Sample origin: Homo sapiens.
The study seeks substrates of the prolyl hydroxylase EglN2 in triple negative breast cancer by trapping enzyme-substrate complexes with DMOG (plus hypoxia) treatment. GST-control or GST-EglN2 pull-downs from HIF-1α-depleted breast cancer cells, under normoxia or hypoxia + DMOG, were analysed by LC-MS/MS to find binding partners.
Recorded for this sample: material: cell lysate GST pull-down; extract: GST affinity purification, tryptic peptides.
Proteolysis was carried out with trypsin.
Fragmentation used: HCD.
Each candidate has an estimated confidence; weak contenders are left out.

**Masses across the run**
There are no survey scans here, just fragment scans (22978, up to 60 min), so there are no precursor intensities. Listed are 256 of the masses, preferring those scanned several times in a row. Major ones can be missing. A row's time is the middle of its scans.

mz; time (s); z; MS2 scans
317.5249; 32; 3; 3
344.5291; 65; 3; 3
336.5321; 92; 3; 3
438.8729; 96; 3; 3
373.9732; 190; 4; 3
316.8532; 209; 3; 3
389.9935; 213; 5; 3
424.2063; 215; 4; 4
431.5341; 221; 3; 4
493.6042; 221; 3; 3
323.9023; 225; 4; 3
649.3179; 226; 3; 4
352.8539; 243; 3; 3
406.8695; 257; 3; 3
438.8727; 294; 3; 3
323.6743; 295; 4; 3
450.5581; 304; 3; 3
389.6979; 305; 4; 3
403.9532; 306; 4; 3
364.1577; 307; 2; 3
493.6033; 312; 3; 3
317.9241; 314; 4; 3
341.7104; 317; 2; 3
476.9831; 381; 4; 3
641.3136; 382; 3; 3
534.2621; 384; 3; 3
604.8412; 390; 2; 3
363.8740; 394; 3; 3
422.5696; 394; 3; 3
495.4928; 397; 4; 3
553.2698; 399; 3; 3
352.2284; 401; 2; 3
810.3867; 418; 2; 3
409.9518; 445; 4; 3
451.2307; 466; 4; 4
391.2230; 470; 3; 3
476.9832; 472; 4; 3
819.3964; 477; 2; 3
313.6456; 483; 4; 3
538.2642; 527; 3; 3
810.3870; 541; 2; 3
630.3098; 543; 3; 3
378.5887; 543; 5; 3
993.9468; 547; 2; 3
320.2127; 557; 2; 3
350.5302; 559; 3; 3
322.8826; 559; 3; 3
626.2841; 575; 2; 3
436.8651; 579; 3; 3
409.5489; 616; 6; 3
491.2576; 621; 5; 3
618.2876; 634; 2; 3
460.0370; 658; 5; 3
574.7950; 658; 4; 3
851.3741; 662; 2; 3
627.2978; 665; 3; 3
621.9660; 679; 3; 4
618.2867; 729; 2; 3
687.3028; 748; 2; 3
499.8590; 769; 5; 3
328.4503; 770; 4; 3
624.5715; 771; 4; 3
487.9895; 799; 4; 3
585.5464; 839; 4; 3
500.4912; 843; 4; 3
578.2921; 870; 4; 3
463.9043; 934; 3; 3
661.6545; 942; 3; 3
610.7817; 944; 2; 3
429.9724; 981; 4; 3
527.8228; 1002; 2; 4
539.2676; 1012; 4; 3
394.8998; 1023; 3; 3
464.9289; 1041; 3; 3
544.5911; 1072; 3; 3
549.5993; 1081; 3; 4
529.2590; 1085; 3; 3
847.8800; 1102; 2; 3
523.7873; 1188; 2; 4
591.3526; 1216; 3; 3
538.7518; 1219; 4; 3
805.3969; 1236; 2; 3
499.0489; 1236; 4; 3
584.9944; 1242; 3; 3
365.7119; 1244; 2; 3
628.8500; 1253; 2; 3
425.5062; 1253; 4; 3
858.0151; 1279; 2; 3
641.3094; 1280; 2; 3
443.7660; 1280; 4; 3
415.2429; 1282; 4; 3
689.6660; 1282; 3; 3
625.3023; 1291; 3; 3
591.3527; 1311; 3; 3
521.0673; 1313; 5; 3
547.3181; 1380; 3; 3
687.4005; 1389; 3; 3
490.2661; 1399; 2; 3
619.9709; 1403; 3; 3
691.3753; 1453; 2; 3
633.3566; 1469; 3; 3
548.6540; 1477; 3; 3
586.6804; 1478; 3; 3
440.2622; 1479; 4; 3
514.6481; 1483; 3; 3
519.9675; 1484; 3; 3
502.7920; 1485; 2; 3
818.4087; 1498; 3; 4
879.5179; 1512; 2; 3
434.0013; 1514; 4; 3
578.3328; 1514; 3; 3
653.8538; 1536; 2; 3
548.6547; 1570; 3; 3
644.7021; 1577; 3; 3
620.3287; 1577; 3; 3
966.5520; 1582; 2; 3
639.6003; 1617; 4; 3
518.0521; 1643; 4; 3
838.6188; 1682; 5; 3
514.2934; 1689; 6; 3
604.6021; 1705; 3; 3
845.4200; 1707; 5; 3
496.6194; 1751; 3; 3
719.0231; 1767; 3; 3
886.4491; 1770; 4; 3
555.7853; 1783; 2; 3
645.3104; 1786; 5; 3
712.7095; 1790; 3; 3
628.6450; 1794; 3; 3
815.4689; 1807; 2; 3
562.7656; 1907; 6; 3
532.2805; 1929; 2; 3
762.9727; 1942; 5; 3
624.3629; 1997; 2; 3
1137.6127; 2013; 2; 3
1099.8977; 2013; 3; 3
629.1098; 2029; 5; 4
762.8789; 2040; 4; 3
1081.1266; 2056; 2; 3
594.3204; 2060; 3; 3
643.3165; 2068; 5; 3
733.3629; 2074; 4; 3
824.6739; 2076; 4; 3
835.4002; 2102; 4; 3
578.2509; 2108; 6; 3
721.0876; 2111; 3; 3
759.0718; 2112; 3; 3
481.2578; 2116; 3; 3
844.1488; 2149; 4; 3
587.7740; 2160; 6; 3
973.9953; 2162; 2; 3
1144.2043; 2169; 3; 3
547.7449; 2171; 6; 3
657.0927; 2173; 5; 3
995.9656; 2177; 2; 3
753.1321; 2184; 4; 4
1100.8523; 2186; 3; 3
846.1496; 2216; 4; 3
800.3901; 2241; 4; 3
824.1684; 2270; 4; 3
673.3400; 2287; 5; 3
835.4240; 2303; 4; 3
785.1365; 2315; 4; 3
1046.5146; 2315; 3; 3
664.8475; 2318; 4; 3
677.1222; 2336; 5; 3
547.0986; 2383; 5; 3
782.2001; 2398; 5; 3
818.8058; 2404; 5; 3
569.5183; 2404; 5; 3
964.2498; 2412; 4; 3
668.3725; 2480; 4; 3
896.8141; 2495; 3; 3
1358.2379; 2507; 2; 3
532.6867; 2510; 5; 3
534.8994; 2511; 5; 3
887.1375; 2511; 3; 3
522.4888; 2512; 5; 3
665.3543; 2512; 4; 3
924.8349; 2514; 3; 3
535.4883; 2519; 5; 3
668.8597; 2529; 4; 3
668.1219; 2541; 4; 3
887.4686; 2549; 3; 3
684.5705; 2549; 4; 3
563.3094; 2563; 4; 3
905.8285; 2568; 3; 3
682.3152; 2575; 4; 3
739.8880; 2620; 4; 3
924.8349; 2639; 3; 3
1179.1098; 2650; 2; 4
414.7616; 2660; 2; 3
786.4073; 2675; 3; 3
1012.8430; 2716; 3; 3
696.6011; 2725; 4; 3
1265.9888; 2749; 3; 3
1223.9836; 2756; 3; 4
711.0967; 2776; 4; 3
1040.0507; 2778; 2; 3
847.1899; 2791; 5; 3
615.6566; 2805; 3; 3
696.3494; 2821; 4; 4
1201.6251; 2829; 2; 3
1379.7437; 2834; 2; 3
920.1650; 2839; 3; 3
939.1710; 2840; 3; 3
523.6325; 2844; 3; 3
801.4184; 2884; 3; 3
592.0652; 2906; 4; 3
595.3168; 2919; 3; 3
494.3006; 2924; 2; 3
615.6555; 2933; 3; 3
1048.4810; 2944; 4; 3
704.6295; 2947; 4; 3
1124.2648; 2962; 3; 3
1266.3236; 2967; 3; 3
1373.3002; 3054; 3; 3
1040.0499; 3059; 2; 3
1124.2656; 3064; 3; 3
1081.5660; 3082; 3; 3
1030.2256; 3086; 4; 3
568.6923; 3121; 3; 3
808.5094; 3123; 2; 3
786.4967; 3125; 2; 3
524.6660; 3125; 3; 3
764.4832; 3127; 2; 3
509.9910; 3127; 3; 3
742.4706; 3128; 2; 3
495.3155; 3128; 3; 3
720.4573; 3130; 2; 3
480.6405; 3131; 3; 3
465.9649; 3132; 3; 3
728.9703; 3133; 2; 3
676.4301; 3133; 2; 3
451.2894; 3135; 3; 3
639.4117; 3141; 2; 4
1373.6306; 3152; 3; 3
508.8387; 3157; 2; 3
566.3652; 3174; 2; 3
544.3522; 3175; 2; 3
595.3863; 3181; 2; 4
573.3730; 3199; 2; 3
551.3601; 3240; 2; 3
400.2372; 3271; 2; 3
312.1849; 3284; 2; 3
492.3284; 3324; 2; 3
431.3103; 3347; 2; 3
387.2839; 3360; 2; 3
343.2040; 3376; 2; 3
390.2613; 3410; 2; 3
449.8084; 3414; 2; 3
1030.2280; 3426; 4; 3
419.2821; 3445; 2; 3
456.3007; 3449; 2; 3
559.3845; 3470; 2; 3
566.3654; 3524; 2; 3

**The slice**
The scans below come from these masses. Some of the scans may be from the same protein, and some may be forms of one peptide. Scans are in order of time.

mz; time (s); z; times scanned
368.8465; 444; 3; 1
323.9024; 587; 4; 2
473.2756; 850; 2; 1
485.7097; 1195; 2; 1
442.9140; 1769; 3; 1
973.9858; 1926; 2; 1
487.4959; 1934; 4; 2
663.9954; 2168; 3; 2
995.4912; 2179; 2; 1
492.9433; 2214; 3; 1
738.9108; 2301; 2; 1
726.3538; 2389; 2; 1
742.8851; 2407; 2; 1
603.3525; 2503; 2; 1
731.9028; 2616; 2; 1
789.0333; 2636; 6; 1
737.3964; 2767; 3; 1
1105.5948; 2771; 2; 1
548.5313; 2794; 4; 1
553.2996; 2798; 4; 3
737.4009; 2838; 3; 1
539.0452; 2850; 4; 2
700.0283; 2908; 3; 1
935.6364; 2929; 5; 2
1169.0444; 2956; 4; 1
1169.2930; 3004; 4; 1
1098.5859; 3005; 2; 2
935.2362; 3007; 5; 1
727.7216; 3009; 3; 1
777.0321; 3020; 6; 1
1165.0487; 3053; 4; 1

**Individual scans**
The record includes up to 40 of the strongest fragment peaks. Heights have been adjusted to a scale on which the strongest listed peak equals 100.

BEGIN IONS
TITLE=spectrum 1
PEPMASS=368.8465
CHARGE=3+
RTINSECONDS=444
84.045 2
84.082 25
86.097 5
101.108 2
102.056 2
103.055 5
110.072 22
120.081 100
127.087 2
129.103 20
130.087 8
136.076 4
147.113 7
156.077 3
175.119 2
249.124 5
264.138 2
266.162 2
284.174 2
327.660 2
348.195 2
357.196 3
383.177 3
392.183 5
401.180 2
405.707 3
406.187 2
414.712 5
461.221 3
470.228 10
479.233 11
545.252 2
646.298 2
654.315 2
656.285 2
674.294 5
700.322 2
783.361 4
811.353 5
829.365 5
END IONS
Sequence: FEDRLC[Carbamidomethyl]HK - near certain
From: Glutathione S-transferase class-mu 26 kDa isozyme (P08515, Schistosoma japonicum)
Annotated peaks:
84.045,imm. E-H2O
84.082,imm. K-NH3
86.097,imm. L/I
101.108,imm. K
102.056,imm. E
110.072,imm. H
120.081,imm. F
129.103,y1-H2O
130.087,y1-NH3
147.113,y1
249.124,a2
266.162,y2-H2O
284.174,y2
357.196,y5^2
401.180,internal EDR
405.707,y6-H2O^2
414.712,y6^2
470.228,y7-H2O^2
479.233,y7^2
545.252,internal DRLC[Carbamidomethyl]

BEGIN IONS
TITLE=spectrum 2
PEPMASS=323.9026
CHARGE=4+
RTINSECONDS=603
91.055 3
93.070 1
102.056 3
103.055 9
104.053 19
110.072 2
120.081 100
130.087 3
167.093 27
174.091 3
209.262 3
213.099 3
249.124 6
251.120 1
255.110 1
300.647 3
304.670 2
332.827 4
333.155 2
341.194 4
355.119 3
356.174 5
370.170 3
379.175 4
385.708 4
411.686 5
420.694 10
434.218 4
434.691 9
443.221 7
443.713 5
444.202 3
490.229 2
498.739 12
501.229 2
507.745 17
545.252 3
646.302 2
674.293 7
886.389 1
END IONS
Sequence: MFEDRLC[Carbamidomethyl]H[Carbamidomethyl]K - likely
From: Glutathione S-transferase class-mu 26 kDa isozyme (P08515, Schistosoma japonicum), if the peptide is right
Annotated peaks:
102.056,imm. E
104.053,imm. M
110.072,imm. H
120.081,imm. F
130.087,y1-NH3
251.120,y3^2
341.194,y2
355.119,internal C[Carbamidomethyl]H[Carbamidomethyl]
385.708,y5^2
434.218,y6-H2O^2
443.221,y6^2
498.739,y7-H2O^2
501.229,y3
507.745,y7^2
545.252,internal DRLC[Carbamidomethyl]

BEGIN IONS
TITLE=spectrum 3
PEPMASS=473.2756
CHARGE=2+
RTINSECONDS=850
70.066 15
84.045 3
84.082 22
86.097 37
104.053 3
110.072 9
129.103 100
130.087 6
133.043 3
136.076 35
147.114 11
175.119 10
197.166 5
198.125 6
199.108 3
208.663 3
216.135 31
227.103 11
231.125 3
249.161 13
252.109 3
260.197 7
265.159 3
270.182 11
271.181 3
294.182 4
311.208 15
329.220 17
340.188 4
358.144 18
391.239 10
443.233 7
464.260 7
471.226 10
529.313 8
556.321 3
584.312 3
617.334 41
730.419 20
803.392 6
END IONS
Sequence: SKLPEMLK - near certain
From: Glutathione S-transferase class-mu 26 kDa isozyme (P08515, Schistosoma japonicum)
Annotated peaks:
70.066,imm. P
84.045,imm. E-H2O
84.082,imm. K-NH3
86.097,imm. L/I
104.053,imm. M
129.103,y1-H2O
130.087,y1-NH3
147.114,y1
198.125,b2-H2O
199.108,b2-NH3
216.135,b2
227.103,internal PE
260.197,y2
311.208,b3-H2O
329.220,b3
340.188,internal LPE
358.144,internal PEM
391.239,y3
471.226,internal LPEM
617.334,y5
730.419,y6

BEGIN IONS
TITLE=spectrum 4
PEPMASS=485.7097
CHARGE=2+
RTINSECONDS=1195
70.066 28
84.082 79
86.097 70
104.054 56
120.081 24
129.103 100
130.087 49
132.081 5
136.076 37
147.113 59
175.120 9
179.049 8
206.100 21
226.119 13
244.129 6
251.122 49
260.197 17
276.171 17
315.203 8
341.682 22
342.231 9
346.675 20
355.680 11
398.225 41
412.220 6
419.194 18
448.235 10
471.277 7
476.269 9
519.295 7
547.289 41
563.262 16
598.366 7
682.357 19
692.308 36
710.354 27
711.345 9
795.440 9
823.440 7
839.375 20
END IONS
Sequence: MFEDRLC[Carbamidomethyl] - very likely
From: Glutathione S-transferase class-mu 26 kDa isozyme (P08515, Schistosoma japonicum)
Annotated peaks:
86.097,imm. L/I
104.054,imm. M
120.081,imm. F
179.049,y1
251.122,a2
448.235,y3
563.262,y4
692.308,y5
839.375,y6

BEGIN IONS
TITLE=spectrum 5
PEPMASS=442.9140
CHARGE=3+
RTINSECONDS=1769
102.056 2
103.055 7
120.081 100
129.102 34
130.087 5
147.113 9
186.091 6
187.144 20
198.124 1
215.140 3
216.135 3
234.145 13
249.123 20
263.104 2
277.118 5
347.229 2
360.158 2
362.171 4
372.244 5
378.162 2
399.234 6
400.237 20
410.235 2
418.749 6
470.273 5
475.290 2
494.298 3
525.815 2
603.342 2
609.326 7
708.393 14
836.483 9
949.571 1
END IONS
Sequence: FETLKVDFLSK - near certain
From: Glutathione S-transferase class-mu 26 kDa isozyme (P08515, Schistosoma japonicum)
Annotated peaks:
102.056,imm. E
120.081,imm. F
129.102,y1-H2O
130.087,y1-NH3
147.113,y1
187.144,internal TL-CO
215.140,internal TL
216.135,y2-H2O
234.145,y2
249.123,a2
263.104,internal DF
277.118,b2
347.229,y3
360.158,b3-H2O
362.171,internal VDF
378.162,b3
410.235,y7-NH3^2
418.749,y7^2
475.290,y8^2
494.298,y4
525.815,y9^2
609.326,y5
708.393,y6
836.483,y7
949.571,y8

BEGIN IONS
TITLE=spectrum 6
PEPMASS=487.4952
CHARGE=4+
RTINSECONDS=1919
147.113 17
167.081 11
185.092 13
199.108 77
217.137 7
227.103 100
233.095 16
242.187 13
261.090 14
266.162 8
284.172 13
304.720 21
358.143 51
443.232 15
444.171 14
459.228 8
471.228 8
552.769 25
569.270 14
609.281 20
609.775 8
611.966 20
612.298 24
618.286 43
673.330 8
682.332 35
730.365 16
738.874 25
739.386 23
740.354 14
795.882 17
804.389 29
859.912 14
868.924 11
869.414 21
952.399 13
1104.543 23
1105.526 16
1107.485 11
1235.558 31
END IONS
Sequence: LPEMLKMFEDRLC[Carbamidomethyl]HK - near certain
From: Glutathione S-transferase class-mu 26 kDa isozyme (P08515, Schistosoma japonicum)
Annotated peaks:
147.113,y1
199.108,internal PE-CO
227.103,internal PE
233.095,internal EM-CO
242.187,internal LK
261.090,internal EM
266.162,y2-H2O
284.172,y2
358.143,internal PEM
443.232,a4
459.228,y14^4
471.228,b4
552.769,y8^2
609.281,b10-NH3^2
609.775,y9-NH3^2
611.966,y14^3
612.298,y14^3 13C
618.286,y9^2
673.330,y10-H2O^2
682.332,y10^2
730.365,y11-NH3^2
738.874,y11^2
795.882,y12-NH3^2
804.389,y12^2
859.912,y13-H2O^2
868.924,y13^2
1104.543,y8
1235.558,y9

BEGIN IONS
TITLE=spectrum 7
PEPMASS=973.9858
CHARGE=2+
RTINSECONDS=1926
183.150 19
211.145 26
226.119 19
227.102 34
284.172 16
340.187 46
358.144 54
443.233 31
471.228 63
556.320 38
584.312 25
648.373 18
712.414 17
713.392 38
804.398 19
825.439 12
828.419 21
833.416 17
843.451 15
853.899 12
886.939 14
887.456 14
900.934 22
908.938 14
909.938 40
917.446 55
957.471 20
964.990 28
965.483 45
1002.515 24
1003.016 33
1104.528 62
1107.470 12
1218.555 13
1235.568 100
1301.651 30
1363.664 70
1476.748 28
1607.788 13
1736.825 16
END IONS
The same neutral mass as scan 6, in a different charge state and at about the same time. Recurring here: scan 6's b4, y2, y8, y9 and y12^2.
Sequence: LPEMLKMFEDRLC[Carbamidomethyl]HK - near certain
From: Glutathione S-transferase class-mu 26 kDa isozyme (P08515, Schistosoma japonicum)
Annotated peaks:
183.150,a2
211.145,b2
227.102,internal PE
284.172,y2
340.187,b3
358.144,internal PEM
443.233,a4
471.228,b4
556.320,a5
584.312,b5
712.414,b6
713.392,y5
804.398,y12^2
825.439,b7-H2O
828.419,y6
843.451,b7
900.934,b14^2
908.938,y14-NH3^2
917.446,y14^2
964.990,precursor-H2O^2
965.483,precursor-NH3^2
1104.528,y8
1235.568,y9
1363.664,y10
1476.748,y11
1607.788,y12
1736.825,y13

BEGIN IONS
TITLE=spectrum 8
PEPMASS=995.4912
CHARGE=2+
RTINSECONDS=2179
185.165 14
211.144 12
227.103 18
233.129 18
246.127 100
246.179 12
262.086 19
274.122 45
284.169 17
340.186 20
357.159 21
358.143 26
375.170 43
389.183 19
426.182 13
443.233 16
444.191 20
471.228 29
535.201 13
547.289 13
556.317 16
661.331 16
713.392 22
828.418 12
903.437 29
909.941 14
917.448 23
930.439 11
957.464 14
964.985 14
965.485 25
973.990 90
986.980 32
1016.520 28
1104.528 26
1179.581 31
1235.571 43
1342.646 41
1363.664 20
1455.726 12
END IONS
Relative to scan 7, this peptide measures about 43.01 Da heavier. The peaks in common include that scan's b2, b3, b4, y2, y5, y6, y8 and y9.
Sequence: LPEMLK[Carbamyl]MFEDRLC[Carbamidomethyl]HK - toss-up or [Carbamyl]-LPEMLKMFEDRLC[Carbamidomethyl]HK - long shot
The doubt is over which residue is modified.
From: Glutathione S-transferase class-mu 26 kDa isozyme (P08515, Schistosoma japonicum), if the peptide is right
Annotated peaks for the leading candidate:
211.144,b2
284.169,y2
340.186,b3
358.143,internal PEM
443.233,a4
471.228,b4
713.392,y5
828.418,y6
930.439,y14-NH3^2
957.464,y7
986.980,precursor-NH3^2
1104.528,y8
1235.571,y9

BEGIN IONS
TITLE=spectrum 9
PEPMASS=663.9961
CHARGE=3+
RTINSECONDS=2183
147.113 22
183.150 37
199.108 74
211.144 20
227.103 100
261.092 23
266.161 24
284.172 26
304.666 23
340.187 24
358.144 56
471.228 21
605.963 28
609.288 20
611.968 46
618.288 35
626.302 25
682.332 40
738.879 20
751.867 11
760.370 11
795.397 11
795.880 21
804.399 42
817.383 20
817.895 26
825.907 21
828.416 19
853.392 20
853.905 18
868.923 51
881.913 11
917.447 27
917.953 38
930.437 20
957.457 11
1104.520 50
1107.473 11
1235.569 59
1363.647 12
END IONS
Sequence: no confident match

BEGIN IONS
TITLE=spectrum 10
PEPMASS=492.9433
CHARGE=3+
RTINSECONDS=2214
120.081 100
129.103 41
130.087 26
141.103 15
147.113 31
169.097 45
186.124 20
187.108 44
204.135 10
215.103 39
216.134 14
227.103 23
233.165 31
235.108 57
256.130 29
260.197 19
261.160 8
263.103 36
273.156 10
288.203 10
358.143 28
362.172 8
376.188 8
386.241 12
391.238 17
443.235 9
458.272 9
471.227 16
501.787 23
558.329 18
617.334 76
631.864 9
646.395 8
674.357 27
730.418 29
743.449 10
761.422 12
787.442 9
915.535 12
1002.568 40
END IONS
Relative to scan 3, this peptide measures about 531.27 Da heavier. The peaks in common include that scan's y1, y2, y3, y5 and y6.
Sequence: VDFLSK[Carbamidomethyl]LPEMLK - likely
From: Glutathione S-transferase class-mu 26 kDa isozyme (P08515, Schistosoma japonicum), if the peptide is right
Annotated peaks:
120.081,imm. F
129.103,y1-H2O
130.087,y1-NH3
147.113,y1
187.108,a2
215.103,b2
227.103,internal PE
233.165,internal FL-CO
235.108,internal DF-CO
260.197,y2
261.160,internal FL
263.103,internal DF
273.156,internal SK[Carbamidomethyl]
358.143,internal PEM
362.172,b3
376.188,internal DFL
386.241,internal LSK[Carbamidomethyl]
391.238,y3
458.272,y7^2
471.227,internal LPEM
501.787,y8^2
558.329,y9^2
617.334,y5
631.864,y10^2
730.418,y6
915.535,y7
1002.568,y8

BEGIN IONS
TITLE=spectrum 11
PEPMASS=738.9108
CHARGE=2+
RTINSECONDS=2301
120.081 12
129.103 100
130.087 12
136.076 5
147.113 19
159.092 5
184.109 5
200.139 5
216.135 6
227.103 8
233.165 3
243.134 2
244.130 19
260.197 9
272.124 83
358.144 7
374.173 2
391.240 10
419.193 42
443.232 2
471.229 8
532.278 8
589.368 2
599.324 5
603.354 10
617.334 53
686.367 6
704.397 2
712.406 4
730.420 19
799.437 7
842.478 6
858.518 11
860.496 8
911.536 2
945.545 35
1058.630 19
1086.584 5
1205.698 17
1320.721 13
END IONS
Relative to scan 3, this peptide measures about 531.27 Da heavier. The peaks in common include scan 3's y1, y2, y3, y5 and y6. Moved by the same mass: scan 3's b3 to 860.496 (b7 here).
Sequence: [Carbamidomethyl]-VDFLSKLPEMLK - very likely
From: Glutathione S-transferase class-mu 26 kDa isozyme (P08515, Schistosoma japonicum)
Annotated peaks:
120.081,imm. F
129.103,a1
130.087,y1-NH3
147.113,y1
216.135,internal SK
227.103,internal PE
244.130,a2
260.197,y2
272.124,b2
358.144,internal PEM
374.173,internal EML
391.240,y3
419.193,b3
471.229,internal LPEM
532.278,b4
599.324,y5-H2O
603.354,y10^2
617.334,y5
712.406,y6-H2O
730.420,y6
842.478,b7-H2O
858.518,y7
860.496,b7
945.545,y8
1058.630,y9
1086.584,b9
1205.698,y10
1320.721,y11

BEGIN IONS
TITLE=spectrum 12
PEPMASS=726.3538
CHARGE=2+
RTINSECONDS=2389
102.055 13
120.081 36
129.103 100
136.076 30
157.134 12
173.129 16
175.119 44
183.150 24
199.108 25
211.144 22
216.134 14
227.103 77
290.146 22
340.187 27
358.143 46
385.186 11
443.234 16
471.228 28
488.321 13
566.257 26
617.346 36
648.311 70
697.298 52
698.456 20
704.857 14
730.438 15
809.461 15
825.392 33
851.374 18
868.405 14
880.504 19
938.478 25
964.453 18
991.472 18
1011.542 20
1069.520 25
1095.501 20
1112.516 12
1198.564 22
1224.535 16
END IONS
Sequence: [Carbamyl]-LPEMLKMFEDR - likely or LPEMLK[Carbamyl]MFEDR - long shot
The doubt is over which residue is modified.
From: Glutathione S-transferase class-mu 26 kDa isozyme (P08515, Schistosoma japonicum)
Annotated peaks for the leading candidate:
102.055,imm. E
120.081,imm. F
129.103,a1
175.119,y1
199.108,internal PE-CO
227.103,internal PE
290.146,y2
358.143,internal PEM
471.228,internal PEML
566.257,y4
648.311,y10^2
697.298,y5
825.392,y6
938.478,y7
1069.520,y8
1198.564,y9

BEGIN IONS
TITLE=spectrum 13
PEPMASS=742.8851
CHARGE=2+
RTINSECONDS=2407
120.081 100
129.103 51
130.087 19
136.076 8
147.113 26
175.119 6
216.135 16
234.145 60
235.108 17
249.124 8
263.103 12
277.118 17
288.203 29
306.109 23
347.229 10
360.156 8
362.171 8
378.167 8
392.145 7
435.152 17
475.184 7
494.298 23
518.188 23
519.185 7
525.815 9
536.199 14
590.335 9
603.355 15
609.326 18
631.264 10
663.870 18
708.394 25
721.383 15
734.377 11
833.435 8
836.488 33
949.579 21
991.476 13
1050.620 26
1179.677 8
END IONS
Relative to scan 5, the neutral mass is about 158.04 Da heavier. The peaks in common include scan 5's y2, y3, y4, y5, y6, y7, y8 and y9^2. Shifted by that mass: that scan's b2 to 435.152 (b3 here), b3 to 536.199 (b4 here).
Sequence: [Carbamyl]-DFETLKVDFLSK - very likely
From: Glutathione S-transferase class-mu 26 kDa isozyme (P08515, Schistosoma japonicum)
Annotated peaks:
120.081,imm. F
129.103,y1-H2O
130.087,y1-NH3
147.113,y1
216.135,y2-H2O
234.145,y2
235.108,internal DF-CO
249.124,internal FE-CO
263.103,internal DF
277.118,internal FE
306.109,b2
347.229,y3
360.156,internal FET-H2O
362.171,internal VDF
378.167,internal FET
435.152,b3
494.298,y4
518.188,b4-H2O
525.815,y9^2
536.199,b4
590.335,y10^2
609.326,y5
663.870,y11^2
708.394,y6
734.377,precursor-NH3^2
836.488,y7
949.579,y8
991.476,b8
1050.620,y9

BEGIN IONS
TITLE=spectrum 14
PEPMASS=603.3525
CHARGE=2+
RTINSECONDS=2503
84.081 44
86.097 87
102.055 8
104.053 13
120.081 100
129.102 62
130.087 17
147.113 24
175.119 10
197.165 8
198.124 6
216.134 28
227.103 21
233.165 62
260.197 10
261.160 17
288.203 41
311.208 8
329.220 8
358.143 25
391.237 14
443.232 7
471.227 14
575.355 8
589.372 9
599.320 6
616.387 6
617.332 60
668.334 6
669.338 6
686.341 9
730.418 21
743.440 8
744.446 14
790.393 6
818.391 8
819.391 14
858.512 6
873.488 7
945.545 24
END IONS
Compared with scan 3, this peptide measures about 260.15 Da heavier. Shared peaks include scan 3's y1, y2, y3, y5 and y6. Moved by the same mass: scan 3's b3 to 589.372 (b5 here).
Sequence: FLSKLPEMLK - near certain
From: Glutathione S-transferase class-mu 26 kDa isozyme (P08515, Schistosoma japonicum)
Annotated peaks:
84.081,imm. K-NH3
86.097,imm. L/I
102.055,imm. E
104.053,imm. M
120.081,imm. F
129.102,y1-H2O
130.087,y1-NH3
147.113,y1
198.124,internal SK-H2O
216.134,internal SK
227.103,internal PE
233.165,a2
260.197,y2
261.160,b2
311.208,internal LSK-H2O
329.220,internal LSK
358.143,internal PEM
391.237,y3
471.227,internal LPEM
589.372,b5
599.320,y5-H2O
617.332,y5
730.418,y6
858.512,y7
945.545,y8

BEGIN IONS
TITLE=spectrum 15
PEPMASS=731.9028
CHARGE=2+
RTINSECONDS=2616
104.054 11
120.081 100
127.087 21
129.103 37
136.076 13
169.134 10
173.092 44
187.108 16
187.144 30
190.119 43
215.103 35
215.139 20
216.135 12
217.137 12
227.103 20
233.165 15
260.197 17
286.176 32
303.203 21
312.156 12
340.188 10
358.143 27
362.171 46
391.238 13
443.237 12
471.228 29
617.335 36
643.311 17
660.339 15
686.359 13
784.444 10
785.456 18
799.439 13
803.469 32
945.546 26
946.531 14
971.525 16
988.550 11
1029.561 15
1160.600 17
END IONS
Sequence: no reliable match

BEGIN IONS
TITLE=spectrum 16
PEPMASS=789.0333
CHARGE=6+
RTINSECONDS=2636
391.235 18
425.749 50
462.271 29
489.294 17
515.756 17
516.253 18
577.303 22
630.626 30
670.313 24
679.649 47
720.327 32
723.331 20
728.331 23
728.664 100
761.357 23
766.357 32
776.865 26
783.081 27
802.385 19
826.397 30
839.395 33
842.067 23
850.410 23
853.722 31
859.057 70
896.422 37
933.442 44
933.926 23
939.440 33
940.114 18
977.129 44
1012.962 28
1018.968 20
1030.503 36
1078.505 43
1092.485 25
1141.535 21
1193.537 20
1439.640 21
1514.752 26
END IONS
Sequence: no reliable match

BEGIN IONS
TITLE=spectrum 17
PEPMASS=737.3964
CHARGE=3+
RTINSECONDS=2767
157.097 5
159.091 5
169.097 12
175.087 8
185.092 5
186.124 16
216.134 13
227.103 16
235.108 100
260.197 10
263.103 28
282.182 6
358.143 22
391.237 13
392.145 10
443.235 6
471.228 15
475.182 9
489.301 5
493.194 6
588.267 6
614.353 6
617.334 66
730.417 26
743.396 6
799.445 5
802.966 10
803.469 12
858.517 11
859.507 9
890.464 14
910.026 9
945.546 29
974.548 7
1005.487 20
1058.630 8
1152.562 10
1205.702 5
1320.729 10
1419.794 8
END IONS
Against scan 11, this peptide measures about 733.36 Da heavier. Recurring here: that scan's y3, y5, y6, y7, y8, y9, y10 and y11. Shifted by that mass: scan 11's b2 to 1005.487 (b8 here), b3 to 1152.562 (b9 here).
Sequence: DFETLK[Carbamidomethyl]VDFLSKLPEMLK - very likely
From: Glutathione S-transferase class-mu 26 kDa isozyme (P08515, Schistosoma japonicum)
Annotated peaks:
216.134,internal SK
227.103,internal PE
235.108,a2
260.197,y2
263.103,b2
358.143,internal PEM
391.237,y3
392.145,b3
471.228,internal LPEM
475.182,b4-H2O
493.194,b4
588.267,b5-H2O
617.334,y5
730.417,y6
802.966,y13^2
803.469,y13^2 13C
858.517,y7
859.507,y14^2
890.464,b7
910.026,y15^2
945.546,y8
974.548,y16^2
1005.487,b8
1058.630,y9
1152.562,b9
1205.702,y10
1320.729,y11
1419.794,y12

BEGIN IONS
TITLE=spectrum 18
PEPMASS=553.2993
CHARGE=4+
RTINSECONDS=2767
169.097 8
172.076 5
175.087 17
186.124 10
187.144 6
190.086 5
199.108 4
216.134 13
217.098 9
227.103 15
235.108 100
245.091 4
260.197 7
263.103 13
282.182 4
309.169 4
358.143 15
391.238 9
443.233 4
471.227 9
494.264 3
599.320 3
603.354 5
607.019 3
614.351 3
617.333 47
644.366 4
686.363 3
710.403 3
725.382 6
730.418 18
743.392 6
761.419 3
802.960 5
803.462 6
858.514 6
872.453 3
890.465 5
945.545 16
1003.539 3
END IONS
The same neutral mass as scan 17, at another charge and at about the same time. Shared peaks include scan 17's b7, y2, y3, y5, y6, y7, y8 and y13^2.
Sequence: DFETLK[Carbamidomethyl]VDFLSKLPEMLK - very likely
From: Glutathione S-transferase class-mu 26 kDa isozyme (P08515, Schistosoma japonicum)
Annotated peaks:
199.108,internal PE-CO
216.134,internal SK
227.103,internal PE
235.108,a2
245.091,b2-H2O
260.197,y2
263.103,b2
309.169,y5^2
358.143,internal PEM
391.238,y3
471.227,internal LPEM
494.264,b12^3
599.320,y5-H2O
603.354,y10^2
607.019,y15^3
617.333,y5
710.403,y12^2
730.418,y6
802.960,y13^2
803.462,y13^2 13C
858.514,y7
872.453,b7-H2O
890.465,b7
945.545,y8

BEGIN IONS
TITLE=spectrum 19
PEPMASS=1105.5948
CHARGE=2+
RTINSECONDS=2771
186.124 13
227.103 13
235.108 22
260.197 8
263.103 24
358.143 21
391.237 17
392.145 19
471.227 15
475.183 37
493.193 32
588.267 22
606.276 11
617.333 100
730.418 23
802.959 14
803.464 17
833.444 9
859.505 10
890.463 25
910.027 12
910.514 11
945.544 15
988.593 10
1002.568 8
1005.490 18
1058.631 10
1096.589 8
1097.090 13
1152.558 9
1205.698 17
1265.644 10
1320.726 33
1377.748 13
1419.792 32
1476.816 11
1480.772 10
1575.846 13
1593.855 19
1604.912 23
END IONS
Sequence: DFETLK[Carbamidomethyl]VDFLSKLPEMLK - toss-up or DFETLKVD[Carbamidomethyl]FLSKLPEMLK - long shot
The doubt is over which residue is modified.
From: Glutathione S-transferase class-mu 26 kDa isozyme (P08515, Schistosoma japonicum), if the peptide is right
Annotated peaks for the leading candidate:
227.103,internal PE
235.108,a2
260.197,y2
263.103,b2
358.143,internal PEM
391.237,y3
392.145,b3
471.227,internal LPEM
475.183,b4-H2O
493.193,b4
588.267,b5-H2O
606.276,b5
617.333,y5
730.418,y6
802.959,y13^2
803.464,y13^2 13C
859.505,y14^2
890.463,b7
910.027,y15^2
945.544,y8
1005.490,b8
1058.631,y9
1096.589,precursor-H2O^2
1097.090,precursor-NH3^2
1152.558,b9
1205.698,y10
1265.644,b10
1320.726,y11
1419.792,y12
1480.772,b12
1575.846,b13-H2O
1593.855,b13
1604.912,y13

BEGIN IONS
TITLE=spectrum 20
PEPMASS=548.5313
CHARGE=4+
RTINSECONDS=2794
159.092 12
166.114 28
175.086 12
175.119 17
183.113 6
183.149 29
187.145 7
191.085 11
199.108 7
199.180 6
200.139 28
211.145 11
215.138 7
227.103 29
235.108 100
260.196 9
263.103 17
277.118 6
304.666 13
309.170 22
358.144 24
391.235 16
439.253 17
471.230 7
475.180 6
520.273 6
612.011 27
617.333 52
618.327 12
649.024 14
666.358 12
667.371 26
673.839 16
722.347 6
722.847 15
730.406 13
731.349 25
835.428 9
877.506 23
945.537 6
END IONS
Sequence: DFETLKVDFLSKLPEMLK and a calcium ion in place of two protons (+37.947 Da), position not fixed by the fragments - toss-up
From: Glutathione S-transferase class-mu 26 kDa isozyme (P08515, Schistosoma japonicum), if the peptide is right
Annotated peaks:
183.149,internal LP-CO
187.145,internal TL-CO
199.108,internal PE-CO
211.145,internal LP
215.138,internal TL
227.103,internal PE
235.108,a2
260.196,y2
263.103,b2
277.118,internal FE
309.170,y5^2
358.144,internal PEM
391.235,y3
475.180,b4-H2O
520.273,y4
617.333,y5
722.347,b12-H2O^2
722.847,b12-NH3^2
730.406,y6
731.349,b12^2
945.537,y8

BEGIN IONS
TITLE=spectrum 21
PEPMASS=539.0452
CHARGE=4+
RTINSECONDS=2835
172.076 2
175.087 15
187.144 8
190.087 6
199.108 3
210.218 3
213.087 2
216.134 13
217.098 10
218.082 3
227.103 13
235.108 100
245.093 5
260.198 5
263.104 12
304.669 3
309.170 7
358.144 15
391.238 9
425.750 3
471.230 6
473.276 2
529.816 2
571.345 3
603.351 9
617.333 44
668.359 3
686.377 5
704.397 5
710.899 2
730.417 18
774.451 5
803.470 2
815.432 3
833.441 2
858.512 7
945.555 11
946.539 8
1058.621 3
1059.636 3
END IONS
Relative to scan 17, this peptide measures about 57.02 Da lighter. Shared peaks include scan 17's b2, y2, y3, y5, y6, y7, y8 and y9. Shifted by that mass, divided by the ion's charge: scan 17's b7 to 833.441, y13^2 to 774.451.
Sequence: DFETLKVDFLSKLPEMLK - near certain
From: Glutathione S-transferase class-mu 26 kDa isozyme (P08515, Schistosoma japonicum)
Annotated peaks:
199.108,internal PE-CO
216.134,internal SK
227.103,internal PE
235.108,a2
245.093,b2-H2O
260.198,y2
263.104,b2
309.170,y5^2
358.144,internal PEM
391.238,y3
471.230,internal LPEM
473.276,y8^2
529.816,y9^2
603.351,y10^2
617.333,y5
730.417,y6
774.451,y13^2
815.432,b7-H2O
833.441,b7
858.512,y7
945.555,y8
1058.621,y9

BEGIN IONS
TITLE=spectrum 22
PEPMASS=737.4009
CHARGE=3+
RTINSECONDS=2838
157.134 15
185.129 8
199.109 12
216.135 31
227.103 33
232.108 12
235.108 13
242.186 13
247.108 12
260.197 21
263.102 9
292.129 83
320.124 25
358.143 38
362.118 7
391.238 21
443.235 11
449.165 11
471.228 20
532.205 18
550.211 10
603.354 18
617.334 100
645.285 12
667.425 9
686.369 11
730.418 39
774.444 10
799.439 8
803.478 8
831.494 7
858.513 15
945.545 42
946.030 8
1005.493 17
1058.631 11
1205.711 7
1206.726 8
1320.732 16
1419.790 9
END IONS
The same neutral mass as scan 18, in a different charge state. A modification may sit on another residue here, which would move the fragments between the two sites. The peaks in common include that scan's y2, y3, y5, y6, y7, y8 and y10^2.
Sequence: [Carbamidomethyl]-DFETLKVDFLSKLPEMLK - toss-up or D[Carbamidomethyl]FETLKVDFLSKLPEMLK - long shot
The doubt is over which residue is modified.
From: Glutathione S-transferase class-mu 26 kDa isozyme (P08515, Schistosoma japonicum), if the peptide is right
Annotated peaks for the leading candidate:
199.109,internal PE-CO
216.135,internal SK
227.103,internal PE
235.108,internal DF-CO
242.186,y2-H2O
260.197,y2
263.102,internal DF
292.129,a2
320.124,b2
358.143,internal PEM
391.238,y3
449.165,b3
471.228,internal LPEM
532.205,b4-H2O
550.211,b4
603.354,y10^2
617.334,y5
645.285,b5-H2O
730.418,y6
774.444,y13^2
858.513,y7
945.545,y8
946.030,y16^2
1005.493,b8
1058.631,y9
1205.711,y10
1320.732,y11
1419.790,y12

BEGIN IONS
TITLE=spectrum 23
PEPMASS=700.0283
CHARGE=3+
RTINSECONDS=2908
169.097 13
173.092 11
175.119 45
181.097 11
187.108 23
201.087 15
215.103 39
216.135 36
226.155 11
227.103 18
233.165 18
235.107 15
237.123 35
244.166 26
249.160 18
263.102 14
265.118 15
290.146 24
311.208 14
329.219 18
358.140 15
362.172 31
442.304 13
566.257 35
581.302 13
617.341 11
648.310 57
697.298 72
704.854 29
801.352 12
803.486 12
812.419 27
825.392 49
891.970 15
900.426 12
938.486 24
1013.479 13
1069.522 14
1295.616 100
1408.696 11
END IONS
Sequence: VDFLSKLPEMLKMFEDR - near certain
From: Glutathione S-transferase class-mu 26 kDa isozyme (P08515, Schistosoma japonicum)
Annotated peaks:
175.119,y1
187.108,a2
215.103,b2
216.135,internal SK
227.103,internal PE
235.107,internal DF-CO
263.102,internal DF
290.146,y2
311.208,internal LSK-H2O
329.219,internal LSK
362.172,b3
442.304,internal LSKL
566.257,y4
648.310,y10^2
697.298,y5
704.854,y11^2
812.419,y13^2
825.392,y6
938.486,y7
1069.522,y8
1295.616,y10
1408.696,y11

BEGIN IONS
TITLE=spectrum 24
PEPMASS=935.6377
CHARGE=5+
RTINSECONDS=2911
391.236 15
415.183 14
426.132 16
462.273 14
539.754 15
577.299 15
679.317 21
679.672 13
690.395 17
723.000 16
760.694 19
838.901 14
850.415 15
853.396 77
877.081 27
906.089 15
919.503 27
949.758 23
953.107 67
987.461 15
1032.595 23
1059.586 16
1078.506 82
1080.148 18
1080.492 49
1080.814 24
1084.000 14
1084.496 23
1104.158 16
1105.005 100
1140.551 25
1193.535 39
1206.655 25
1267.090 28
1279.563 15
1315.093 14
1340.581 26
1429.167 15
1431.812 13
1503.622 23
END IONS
Sequence: LC[Carbamidomethyl]HKTYLNGDHVTHPDFMLYDALDVVLYM[Oxidation]DPMC[Carbamidomethyl]LDAFPK as its M+3 isotope - very likely
From: Glutathione S-transferase class-mu 26 kDa isozyme (P08515, Schistosoma japonicum)
Annotated peaks:
391.236,y3
415.183,internal DALD
426.132,internal YM[Oxidation]D
462.273,y4
539.754,y9^2
577.299,y5
679.317,b17^3
690.395,y6
723.000,b18^3
760.694,b19^3
838.901,b14^2
850.415,y7
853.396,b21^3
877.081,b22^3
953.107,b24^3
1078.506,y9
1084.000,b18^2
1084.496,b18^2 13C
1140.551,b19^2
1193.535,y10
1279.563,b21^2
1315.093,b22^2
1340.581,y11
1429.167,b24^2
1503.622,y12

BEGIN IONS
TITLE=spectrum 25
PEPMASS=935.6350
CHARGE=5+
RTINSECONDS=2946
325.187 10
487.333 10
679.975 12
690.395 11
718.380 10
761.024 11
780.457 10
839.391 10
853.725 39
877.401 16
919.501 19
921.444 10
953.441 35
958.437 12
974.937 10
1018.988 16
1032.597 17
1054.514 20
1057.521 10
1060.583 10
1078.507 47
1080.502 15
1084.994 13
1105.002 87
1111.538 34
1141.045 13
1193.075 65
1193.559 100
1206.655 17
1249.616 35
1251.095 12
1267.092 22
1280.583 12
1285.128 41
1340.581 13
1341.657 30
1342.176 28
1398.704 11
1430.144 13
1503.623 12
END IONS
Sequence: LC[Carbamidomethyl]HKTYLN[Deamidated]GDHVTHPDFMLYDALDVVLYM[Oxidation]DPMC[Carbamidomethyl]LDAFPK as its M+2 isotope - very likely
From: Glutathione S-transferase class-mu 26 kDa isozyme (P08515, Schistosoma japonicum)
Annotated peaks:
690.395,y6
761.024,b19^3
839.391,b14^2
853.725,b21^3
877.401,b22^3
953.441,b24^3
1018.988,b17^2
1057.521,y18^2
1078.507,y9
1111.538,b28^3
1141.045,b19^2
1193.559,y10
1340.581,b11
1503.623,y12

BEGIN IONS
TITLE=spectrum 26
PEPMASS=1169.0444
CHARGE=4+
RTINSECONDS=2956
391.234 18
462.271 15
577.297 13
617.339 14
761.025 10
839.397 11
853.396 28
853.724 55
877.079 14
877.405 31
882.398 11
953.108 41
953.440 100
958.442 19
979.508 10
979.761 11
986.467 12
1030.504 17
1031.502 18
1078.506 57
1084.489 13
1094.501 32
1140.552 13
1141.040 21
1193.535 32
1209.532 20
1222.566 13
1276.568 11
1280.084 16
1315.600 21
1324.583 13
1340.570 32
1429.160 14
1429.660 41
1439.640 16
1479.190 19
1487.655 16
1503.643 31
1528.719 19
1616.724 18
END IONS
Sequence: LC[Carbamidomethyl]HKTYLN[Deamidated]GDHVTHPDFMLYDALDVVLYMDPM[Oxidation]C[Carbamidomethyl]LDAFPK as its M+1 isotope - very likely
From: Glutathione S-transferase class-mu 26 kDa isozyme (P08515, Schistosoma japonicum)
Annotated peaks:
391.234,y3
462.271,y4
577.297,y5
761.025,b19^3
839.397,b14^2
853.724,b21^3
877.405,b22^3
953.440,b24^3
986.467,b25^3
1030.504,y9-CH4SO
1031.502,b8
1078.506,y27^3
1084.489,b18^2
1094.501,y9
1141.040,b19^2
1209.532,y10
1222.566,b20^2
1276.568,y11-CH4SO
1280.084,b21^2
1315.600,b22^2
1340.570,y11
1429.660,b24^2
1439.640,y12-CH4SO
1479.190,b25^2
1503.643,y12
1528.719,b26^2
1616.724,y13

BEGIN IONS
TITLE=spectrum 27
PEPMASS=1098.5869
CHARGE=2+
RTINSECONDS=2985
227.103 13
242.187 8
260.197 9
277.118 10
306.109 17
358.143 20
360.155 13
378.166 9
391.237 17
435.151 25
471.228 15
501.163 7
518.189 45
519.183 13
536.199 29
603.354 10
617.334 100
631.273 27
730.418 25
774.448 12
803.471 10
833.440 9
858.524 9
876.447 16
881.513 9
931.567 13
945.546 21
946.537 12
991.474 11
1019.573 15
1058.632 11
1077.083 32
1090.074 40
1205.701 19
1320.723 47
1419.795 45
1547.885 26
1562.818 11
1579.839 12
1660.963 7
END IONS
Relative to scan 17, this peptide measures about 14.01 Da lighter. The peaks in common include scan 17's y3, y5, y6, y8, y9, y10, y11 and y12. Shifted by that mass: that scan's b7 to 876.447, b8 to 991.474.
Sequence: [Carbamyl]-DFETLKVDFLSKLPEMLK - very likely
From: Glutathione S-transferase class-mu 26 kDa isozyme (P08515, Schistosoma japonicum)
Annotated peaks:
227.103,internal PE
242.187,y2-H2O
260.197,y2
277.118,internal FE
306.109,b2
358.143,internal PEM
360.155,internal FET-H2O
378.166,internal FET
391.237,y3
435.151,b3
471.228,internal LPEM
518.189,b4-H2O
536.199,b4
603.354,y10^2
617.334,y5
631.273,b5-H2O
730.418,y6
774.448,y13^2
876.447,b7
881.513,y15^2
945.546,y8
991.474,b8
1019.573,y17^2
1058.632,y9
1090.074,precursor-NH3^2
1205.701,y10
1320.723,y11
1419.795,y12
1547.885,y13
1562.818,b13-NH3
1579.839,b13
1660.963,y14

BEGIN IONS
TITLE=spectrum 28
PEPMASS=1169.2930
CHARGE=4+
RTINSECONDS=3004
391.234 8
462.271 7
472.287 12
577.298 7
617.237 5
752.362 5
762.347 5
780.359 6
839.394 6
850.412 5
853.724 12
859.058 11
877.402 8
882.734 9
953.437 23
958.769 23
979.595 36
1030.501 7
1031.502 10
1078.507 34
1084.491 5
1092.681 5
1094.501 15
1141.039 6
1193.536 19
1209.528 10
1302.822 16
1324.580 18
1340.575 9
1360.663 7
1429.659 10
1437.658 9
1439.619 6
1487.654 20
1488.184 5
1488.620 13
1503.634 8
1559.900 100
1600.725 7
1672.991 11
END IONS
Sequence: LC[Carbamidomethyl]HKTYLN[Deamidated]GDHVTHPDFM[Oxidation]LYDALDVVLYMDPMC[Carbamidomethyl]LDAFPK as its M+2 isotope - very likely
From: Glutathione S-transferase class-mu 26 kDa isozyme (P08515, Schistosoma japonicum)
Annotated peaks:
391.234,y3
462.271,y4
577.298,y5
762.347,b13-NH3^2
839.394,b14^2
850.412,y7
859.058,b21^3
882.734,b22^3
958.769,b24^3
1031.502,b8
1078.507,y9
1193.536,y10
1324.580,y11
1437.658,b24^2
1487.654,y12
1600.725,y13

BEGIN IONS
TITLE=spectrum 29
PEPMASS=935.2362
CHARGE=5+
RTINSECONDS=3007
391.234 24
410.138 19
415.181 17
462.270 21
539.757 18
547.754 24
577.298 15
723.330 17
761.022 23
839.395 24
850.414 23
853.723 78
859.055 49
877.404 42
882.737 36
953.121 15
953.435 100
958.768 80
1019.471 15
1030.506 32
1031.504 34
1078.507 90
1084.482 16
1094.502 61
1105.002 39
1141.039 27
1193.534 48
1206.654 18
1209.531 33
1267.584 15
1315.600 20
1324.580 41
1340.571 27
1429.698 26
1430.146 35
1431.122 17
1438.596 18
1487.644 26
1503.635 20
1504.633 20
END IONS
Sequence: LC[Carbamidomethyl]HKTYLN[Deamidated]GDHVTHPDFMLYDALDVVLYM[Oxidation]DPMC[Carbamidomethyl]LDAFPK - toss-up or LC[Carbamidomethyl]HKTYLN[Deamidated]GDHVTHPDFMLYDALDVVLYMDPM[Oxidation]C[Carbamidomethyl]LDAFPK - long shot
The doubt is over which residue is modified.
From: Glutathione S-transferase class-mu 26 kDa isozyme (P08515, Schistosoma japonicum), if the peptide is right
Annotated peaks for the leading candidate:
391.234,y3
415.181,internal DALD
462.270,y4
539.757,y9^2
577.298,y5
723.330,b18^3
761.022,b19^3
839.395,b14^2
850.414,y7
853.723,b21^3
877.404,b22^3
953.435,b24^3
1019.471,b26^3
1031.504,b8
1078.507,y9
1084.482,b18^2
1141.039,b19^2
1193.534,y10
1315.600,b22^2
1340.571,y11
1503.635,y12
1504.633,y12 13C

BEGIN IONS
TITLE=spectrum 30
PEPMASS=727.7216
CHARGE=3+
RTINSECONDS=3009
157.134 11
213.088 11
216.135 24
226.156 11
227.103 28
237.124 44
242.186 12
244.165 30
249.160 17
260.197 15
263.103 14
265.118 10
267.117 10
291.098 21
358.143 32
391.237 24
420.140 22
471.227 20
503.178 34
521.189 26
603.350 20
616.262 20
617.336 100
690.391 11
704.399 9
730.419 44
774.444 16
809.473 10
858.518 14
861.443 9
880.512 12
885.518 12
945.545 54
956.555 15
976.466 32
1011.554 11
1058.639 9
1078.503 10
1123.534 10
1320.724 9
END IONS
Compared with scan 21, the neutral mass is about 27.99 Da heavier. The peaks in common include that scan's y3, y5, y6, y7, y8, y9, y10^2 and y13^2. Moved by the same mass: scan 21's b2 to 291.098, b7 to 861.443.
Sequence: [Formyl]-DFETLKVDFLSKLPEMLK - very likely
From: Glutathione S-transferase class-mu 26 kDa isozyme (P08515, Schistosoma japonicum)
Annotated peaks:
216.135,internal SK
227.103,internal PE
242.186,y2-H2O
260.197,y2
263.103,a2
291.098,b2
358.143,internal PEM
391.237,y3
420.140,b3
471.227,internal LPEM
503.178,b4-H2O
521.189,b4
603.350,y10^2
616.262,b5-H2O
617.336,y5
730.419,y6
774.444,y13^2
858.518,y7
861.443,b7
945.545,y8
976.466,b8
1058.639,y9
1123.534,b9
1320.724,y11

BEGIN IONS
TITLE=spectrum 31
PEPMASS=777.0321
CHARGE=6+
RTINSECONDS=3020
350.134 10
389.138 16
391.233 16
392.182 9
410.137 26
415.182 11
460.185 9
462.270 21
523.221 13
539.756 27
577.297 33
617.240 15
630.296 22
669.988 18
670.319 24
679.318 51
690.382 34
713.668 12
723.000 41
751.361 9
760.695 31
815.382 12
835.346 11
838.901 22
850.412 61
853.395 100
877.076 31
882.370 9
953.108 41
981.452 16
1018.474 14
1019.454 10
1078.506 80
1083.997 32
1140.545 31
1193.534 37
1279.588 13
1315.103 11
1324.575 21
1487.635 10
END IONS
Sequence: LC[Carbamidomethyl]HKTYLNGDHVTHPDFMLYDALDVVLYMDPMC[Carbamidomethyl]LDAFPK as its M+2 isotope - near certain
From: Glutathione S-transferase class-mu 26 kDa isozyme (P08515, Schistosoma japonicum)
Annotated peaks:
350.134,internal YDA
391.233,y3
392.182,internal LYD
410.137,internal YMD
415.182,internal DALD
460.185,internal C[Carbamidomethyl]LDA
462.270,y4
523.221,internal MLYD
539.756,y9^2
577.297,y5
617.240,internal PMC[Carbamidomethyl]LD
630.296,b16^3
670.319,b11^2
679.318,b17^3
690.382,y6
723.000,b18^3
760.695,b19^3
838.901,b14^2
850.412,y7
853.395,b21^3
877.076,b22^3
953.108,b24^3
981.452,y8
1018.474,b17^2
1078.506,y9
1083.997,b18^2
1140.545,b19^2
1193.534,y10
1279.588,b21^2
1315.103,b22^2
1324.575,y11
1487.635,y12

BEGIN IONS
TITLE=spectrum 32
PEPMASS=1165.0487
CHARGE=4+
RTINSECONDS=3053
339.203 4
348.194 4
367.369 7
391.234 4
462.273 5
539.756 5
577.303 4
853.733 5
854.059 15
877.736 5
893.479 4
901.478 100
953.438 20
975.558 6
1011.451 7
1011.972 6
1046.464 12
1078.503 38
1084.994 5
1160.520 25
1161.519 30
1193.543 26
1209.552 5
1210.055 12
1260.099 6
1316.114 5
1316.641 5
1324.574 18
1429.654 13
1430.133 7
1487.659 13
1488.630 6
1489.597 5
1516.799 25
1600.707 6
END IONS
Sequence: LC[Carbamidomethyl]HKTYLNGDHVTHPDFMLYDALDVVLYMDPMC[Carbamidomethyl]LDAFPK as its M+2 isotope - long shot or LC[Carbamidomethyl]HKTYLN[Deamidated]GDHVTHPDFMLYDALDVVLYMDPMC[Carbamidomethyl]LDAFPK as its M+1 isotope - long shot
Either deamidation, or the instrument picked a heavier isotope.
From: Glutathione S-transferase class-mu 26 kDa isozyme (P08515, Schistosoma japonicum), if the peptide is right
Annotated peaks for the leading candidate:
391.234,y3
462.273,y4
539.756,y9^2
577.303,y5
1078.503,y9
1193.543,y10
1324.574,y11
1487.659,y12
1600.707,y13

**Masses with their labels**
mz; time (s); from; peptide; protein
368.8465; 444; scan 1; FEDRLC[Carbamidomethyl]HK; Glutathione S-transferase class-mu 26 kDa isozyme (P08515)
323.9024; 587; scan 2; MFEDRLC[Carbamidomethyl]H[Carbamidomethyl]K (uncertain); Glutathione S-transferase class-mu 26 kDa isozyme (P08515), if the peptide is right
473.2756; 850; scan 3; SKLPEMLK; Glutathione S-transferase class-mu 26 kDa isozyme (P08515)
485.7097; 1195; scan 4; MFEDRLC[Carbamidomethyl]; Glutathione S-transferase class-mu 26 kDa isozyme (P08515)
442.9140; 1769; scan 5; FETLKVDFLSK; Glutathione S-transferase class-mu 26 kDa isozyme (P08515)
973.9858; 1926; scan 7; LPEMLKMFEDRLC[Carbamidomethyl]HK; Glutathione S-transferase class-mu 26 kDa isozyme (P08515)
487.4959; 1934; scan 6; LPEMLKMFEDRLC[Carbamidomethyl]HK; Glutathione S-transferase class-mu 26 kDa isozyme (P08515)
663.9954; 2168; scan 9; unknown; -
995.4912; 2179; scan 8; LPEMLK[Carbamyl]MFEDRLC[Carbamidomethyl]HK (uncertain); Glutathione S-transferase class-mu 26 kDa isozyme (P08515), if the peptide is right
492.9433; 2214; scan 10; VDFLSK[Carbamidomethyl]LPEMLK (uncertain); Glutathione S-transferase class-mu 26 kDa isozyme (P08515), if the peptide is right
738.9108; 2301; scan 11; [Carbamidomethyl]-VDFLSKLPEMLK; Glutathione S-transferase class-mu 26 kDa isozyme (P08515)
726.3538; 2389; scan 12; [Carbamyl]-LPEMLKMFEDR (site uncertain); Glutathione S-transferase class-mu 26 kDa isozyme (P08515)
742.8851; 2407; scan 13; [Carbamyl]-DFETLKVDFLSK; Glutathione S-transferase class-mu 26 kDa isozyme (P08515)
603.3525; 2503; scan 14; FLSKLPEMLK; Glutathione S-transferase class-mu 26 kDa isozyme (P08515)
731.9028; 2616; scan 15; unknown; -
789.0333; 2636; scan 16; unknown; -
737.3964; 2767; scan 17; DFETLK[Carbamidomethyl]VDFLSKLPEMLK; Glutathione S-transferase class-mu 26 kDa isozyme (P08515)
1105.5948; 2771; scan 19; DFETLK[Carbamidomethyl]VDFLSKLPEMLK (only a guess); Glutathione S-transferase class-mu 26 kDa isozyme (P08515), if the peptide is right
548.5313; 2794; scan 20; DFETLKVDFLSKLPEMLK and a calcium ion in place of two protons (+37.947 Da), position not fixed by the fragments (only a guess); Glutathione S-transferase class-mu 26 kDa isozyme (P08515), if the peptide is right
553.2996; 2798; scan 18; DFETLK[Carbamidomethyl]VDFLSKLPEMLK; Glutathione S-transferase class-mu 26 kDa isozyme (P08515)
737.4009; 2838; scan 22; [Carbamidomethyl]-DFETLKVDFLSKLPEMLK (uncertain); Glutathione S-transferase class-mu 26 kDa isozyme (P08515), if the peptide is right
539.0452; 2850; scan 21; DFETLKVDFLSKLPEMLK; Glutathione S-transferase class-mu 26 kDa isozyme (P08515)
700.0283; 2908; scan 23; VDFLSKLPEMLKMFEDR; Glutathione S-transferase class-mu 26 kDa isozyme (P08515)
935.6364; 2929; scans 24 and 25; LC[Carbamidomethyl]HKTYLN[Deamidated]GDHVTHPDFMLYDALDVVLYM[Oxidation]DPMC[Carbamidomethyl]LDAFPK as its M+2 isotope; Glutathione S-transferase class-mu 26 kDa isozyme (P08515)
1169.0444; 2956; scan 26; LC[Carbamidomethyl]HKTYLN[Deamidated]GDHVTHPDFMLYDALDVVLYMDPM[Oxidation]C[Carbamidomethyl]LDAFPK as its M+1 isotope; Glutathione S-transferase class-mu 26 kDa isozyme (P08515)
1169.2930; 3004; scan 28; LC[Carbamidomethyl]HKTYLN[Deamidated]GDHVTHPDFM[Oxidation]LYDALDVVLYMDPMC[Carbamidomethyl]LDAFPK as its M+2 isotope; Glutathione S-transferase class-mu 26 kDa isozyme (P08515)
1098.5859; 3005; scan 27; [Carbamyl]-DFETLKVDFLSKLPEMLK; Glutathione S-transferase class-mu 26 kDa isozyme (P08515)
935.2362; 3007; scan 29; LC[Carbamidomethyl]HKTYLN[Deamidated]GDHVTHPDFMLYDALDVVLYM[Oxidation]DPMC[Carbamidomethyl]LDAFPK (only a guess); Glutathione S-transferase class-mu 26 kDa isozyme (P08515), if the peptide is right
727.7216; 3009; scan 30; [Formyl]-DFETLKVDFLSKLPEMLK; Glutathione S-transferase class-mu 26 kDa isozyme (P08515)
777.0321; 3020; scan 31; LC[Carbamidomethyl]HKTYLNGDHVTHPDFMLYDALDVVLYMDPMC[Carbamidomethyl]LDAFPK as its M+2 isotope; Glutathione S-transferase class-mu 26 kDa isozyme (P08515)
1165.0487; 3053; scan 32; LC[Carbamidomethyl]HKTYLNGDHVTHPDFMLYDALDVVLYMDPMC[Carbamidomethyl]LDAFPK as its M+2 isotope (only a guess); Glutathione S-transferase class-mu 26 kDa isozyme (P08515), if the peptide is right

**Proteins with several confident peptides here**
- Scans 1, 3, 4, 5, 6, 7, 11, 12, 13, 14, 17, 18, 21, 23, 24, 25, 26, 27, 28, 30 and 31: 12 peptides of Glutathione S-transferase class-mu 26 kDa isozyme (P08515, Schistosoma japonicum). These scans cover residues 114-175 of its 218 residues. Scans 2, 8, 10, 19, 20, 22, 29 and 32 may belong here too.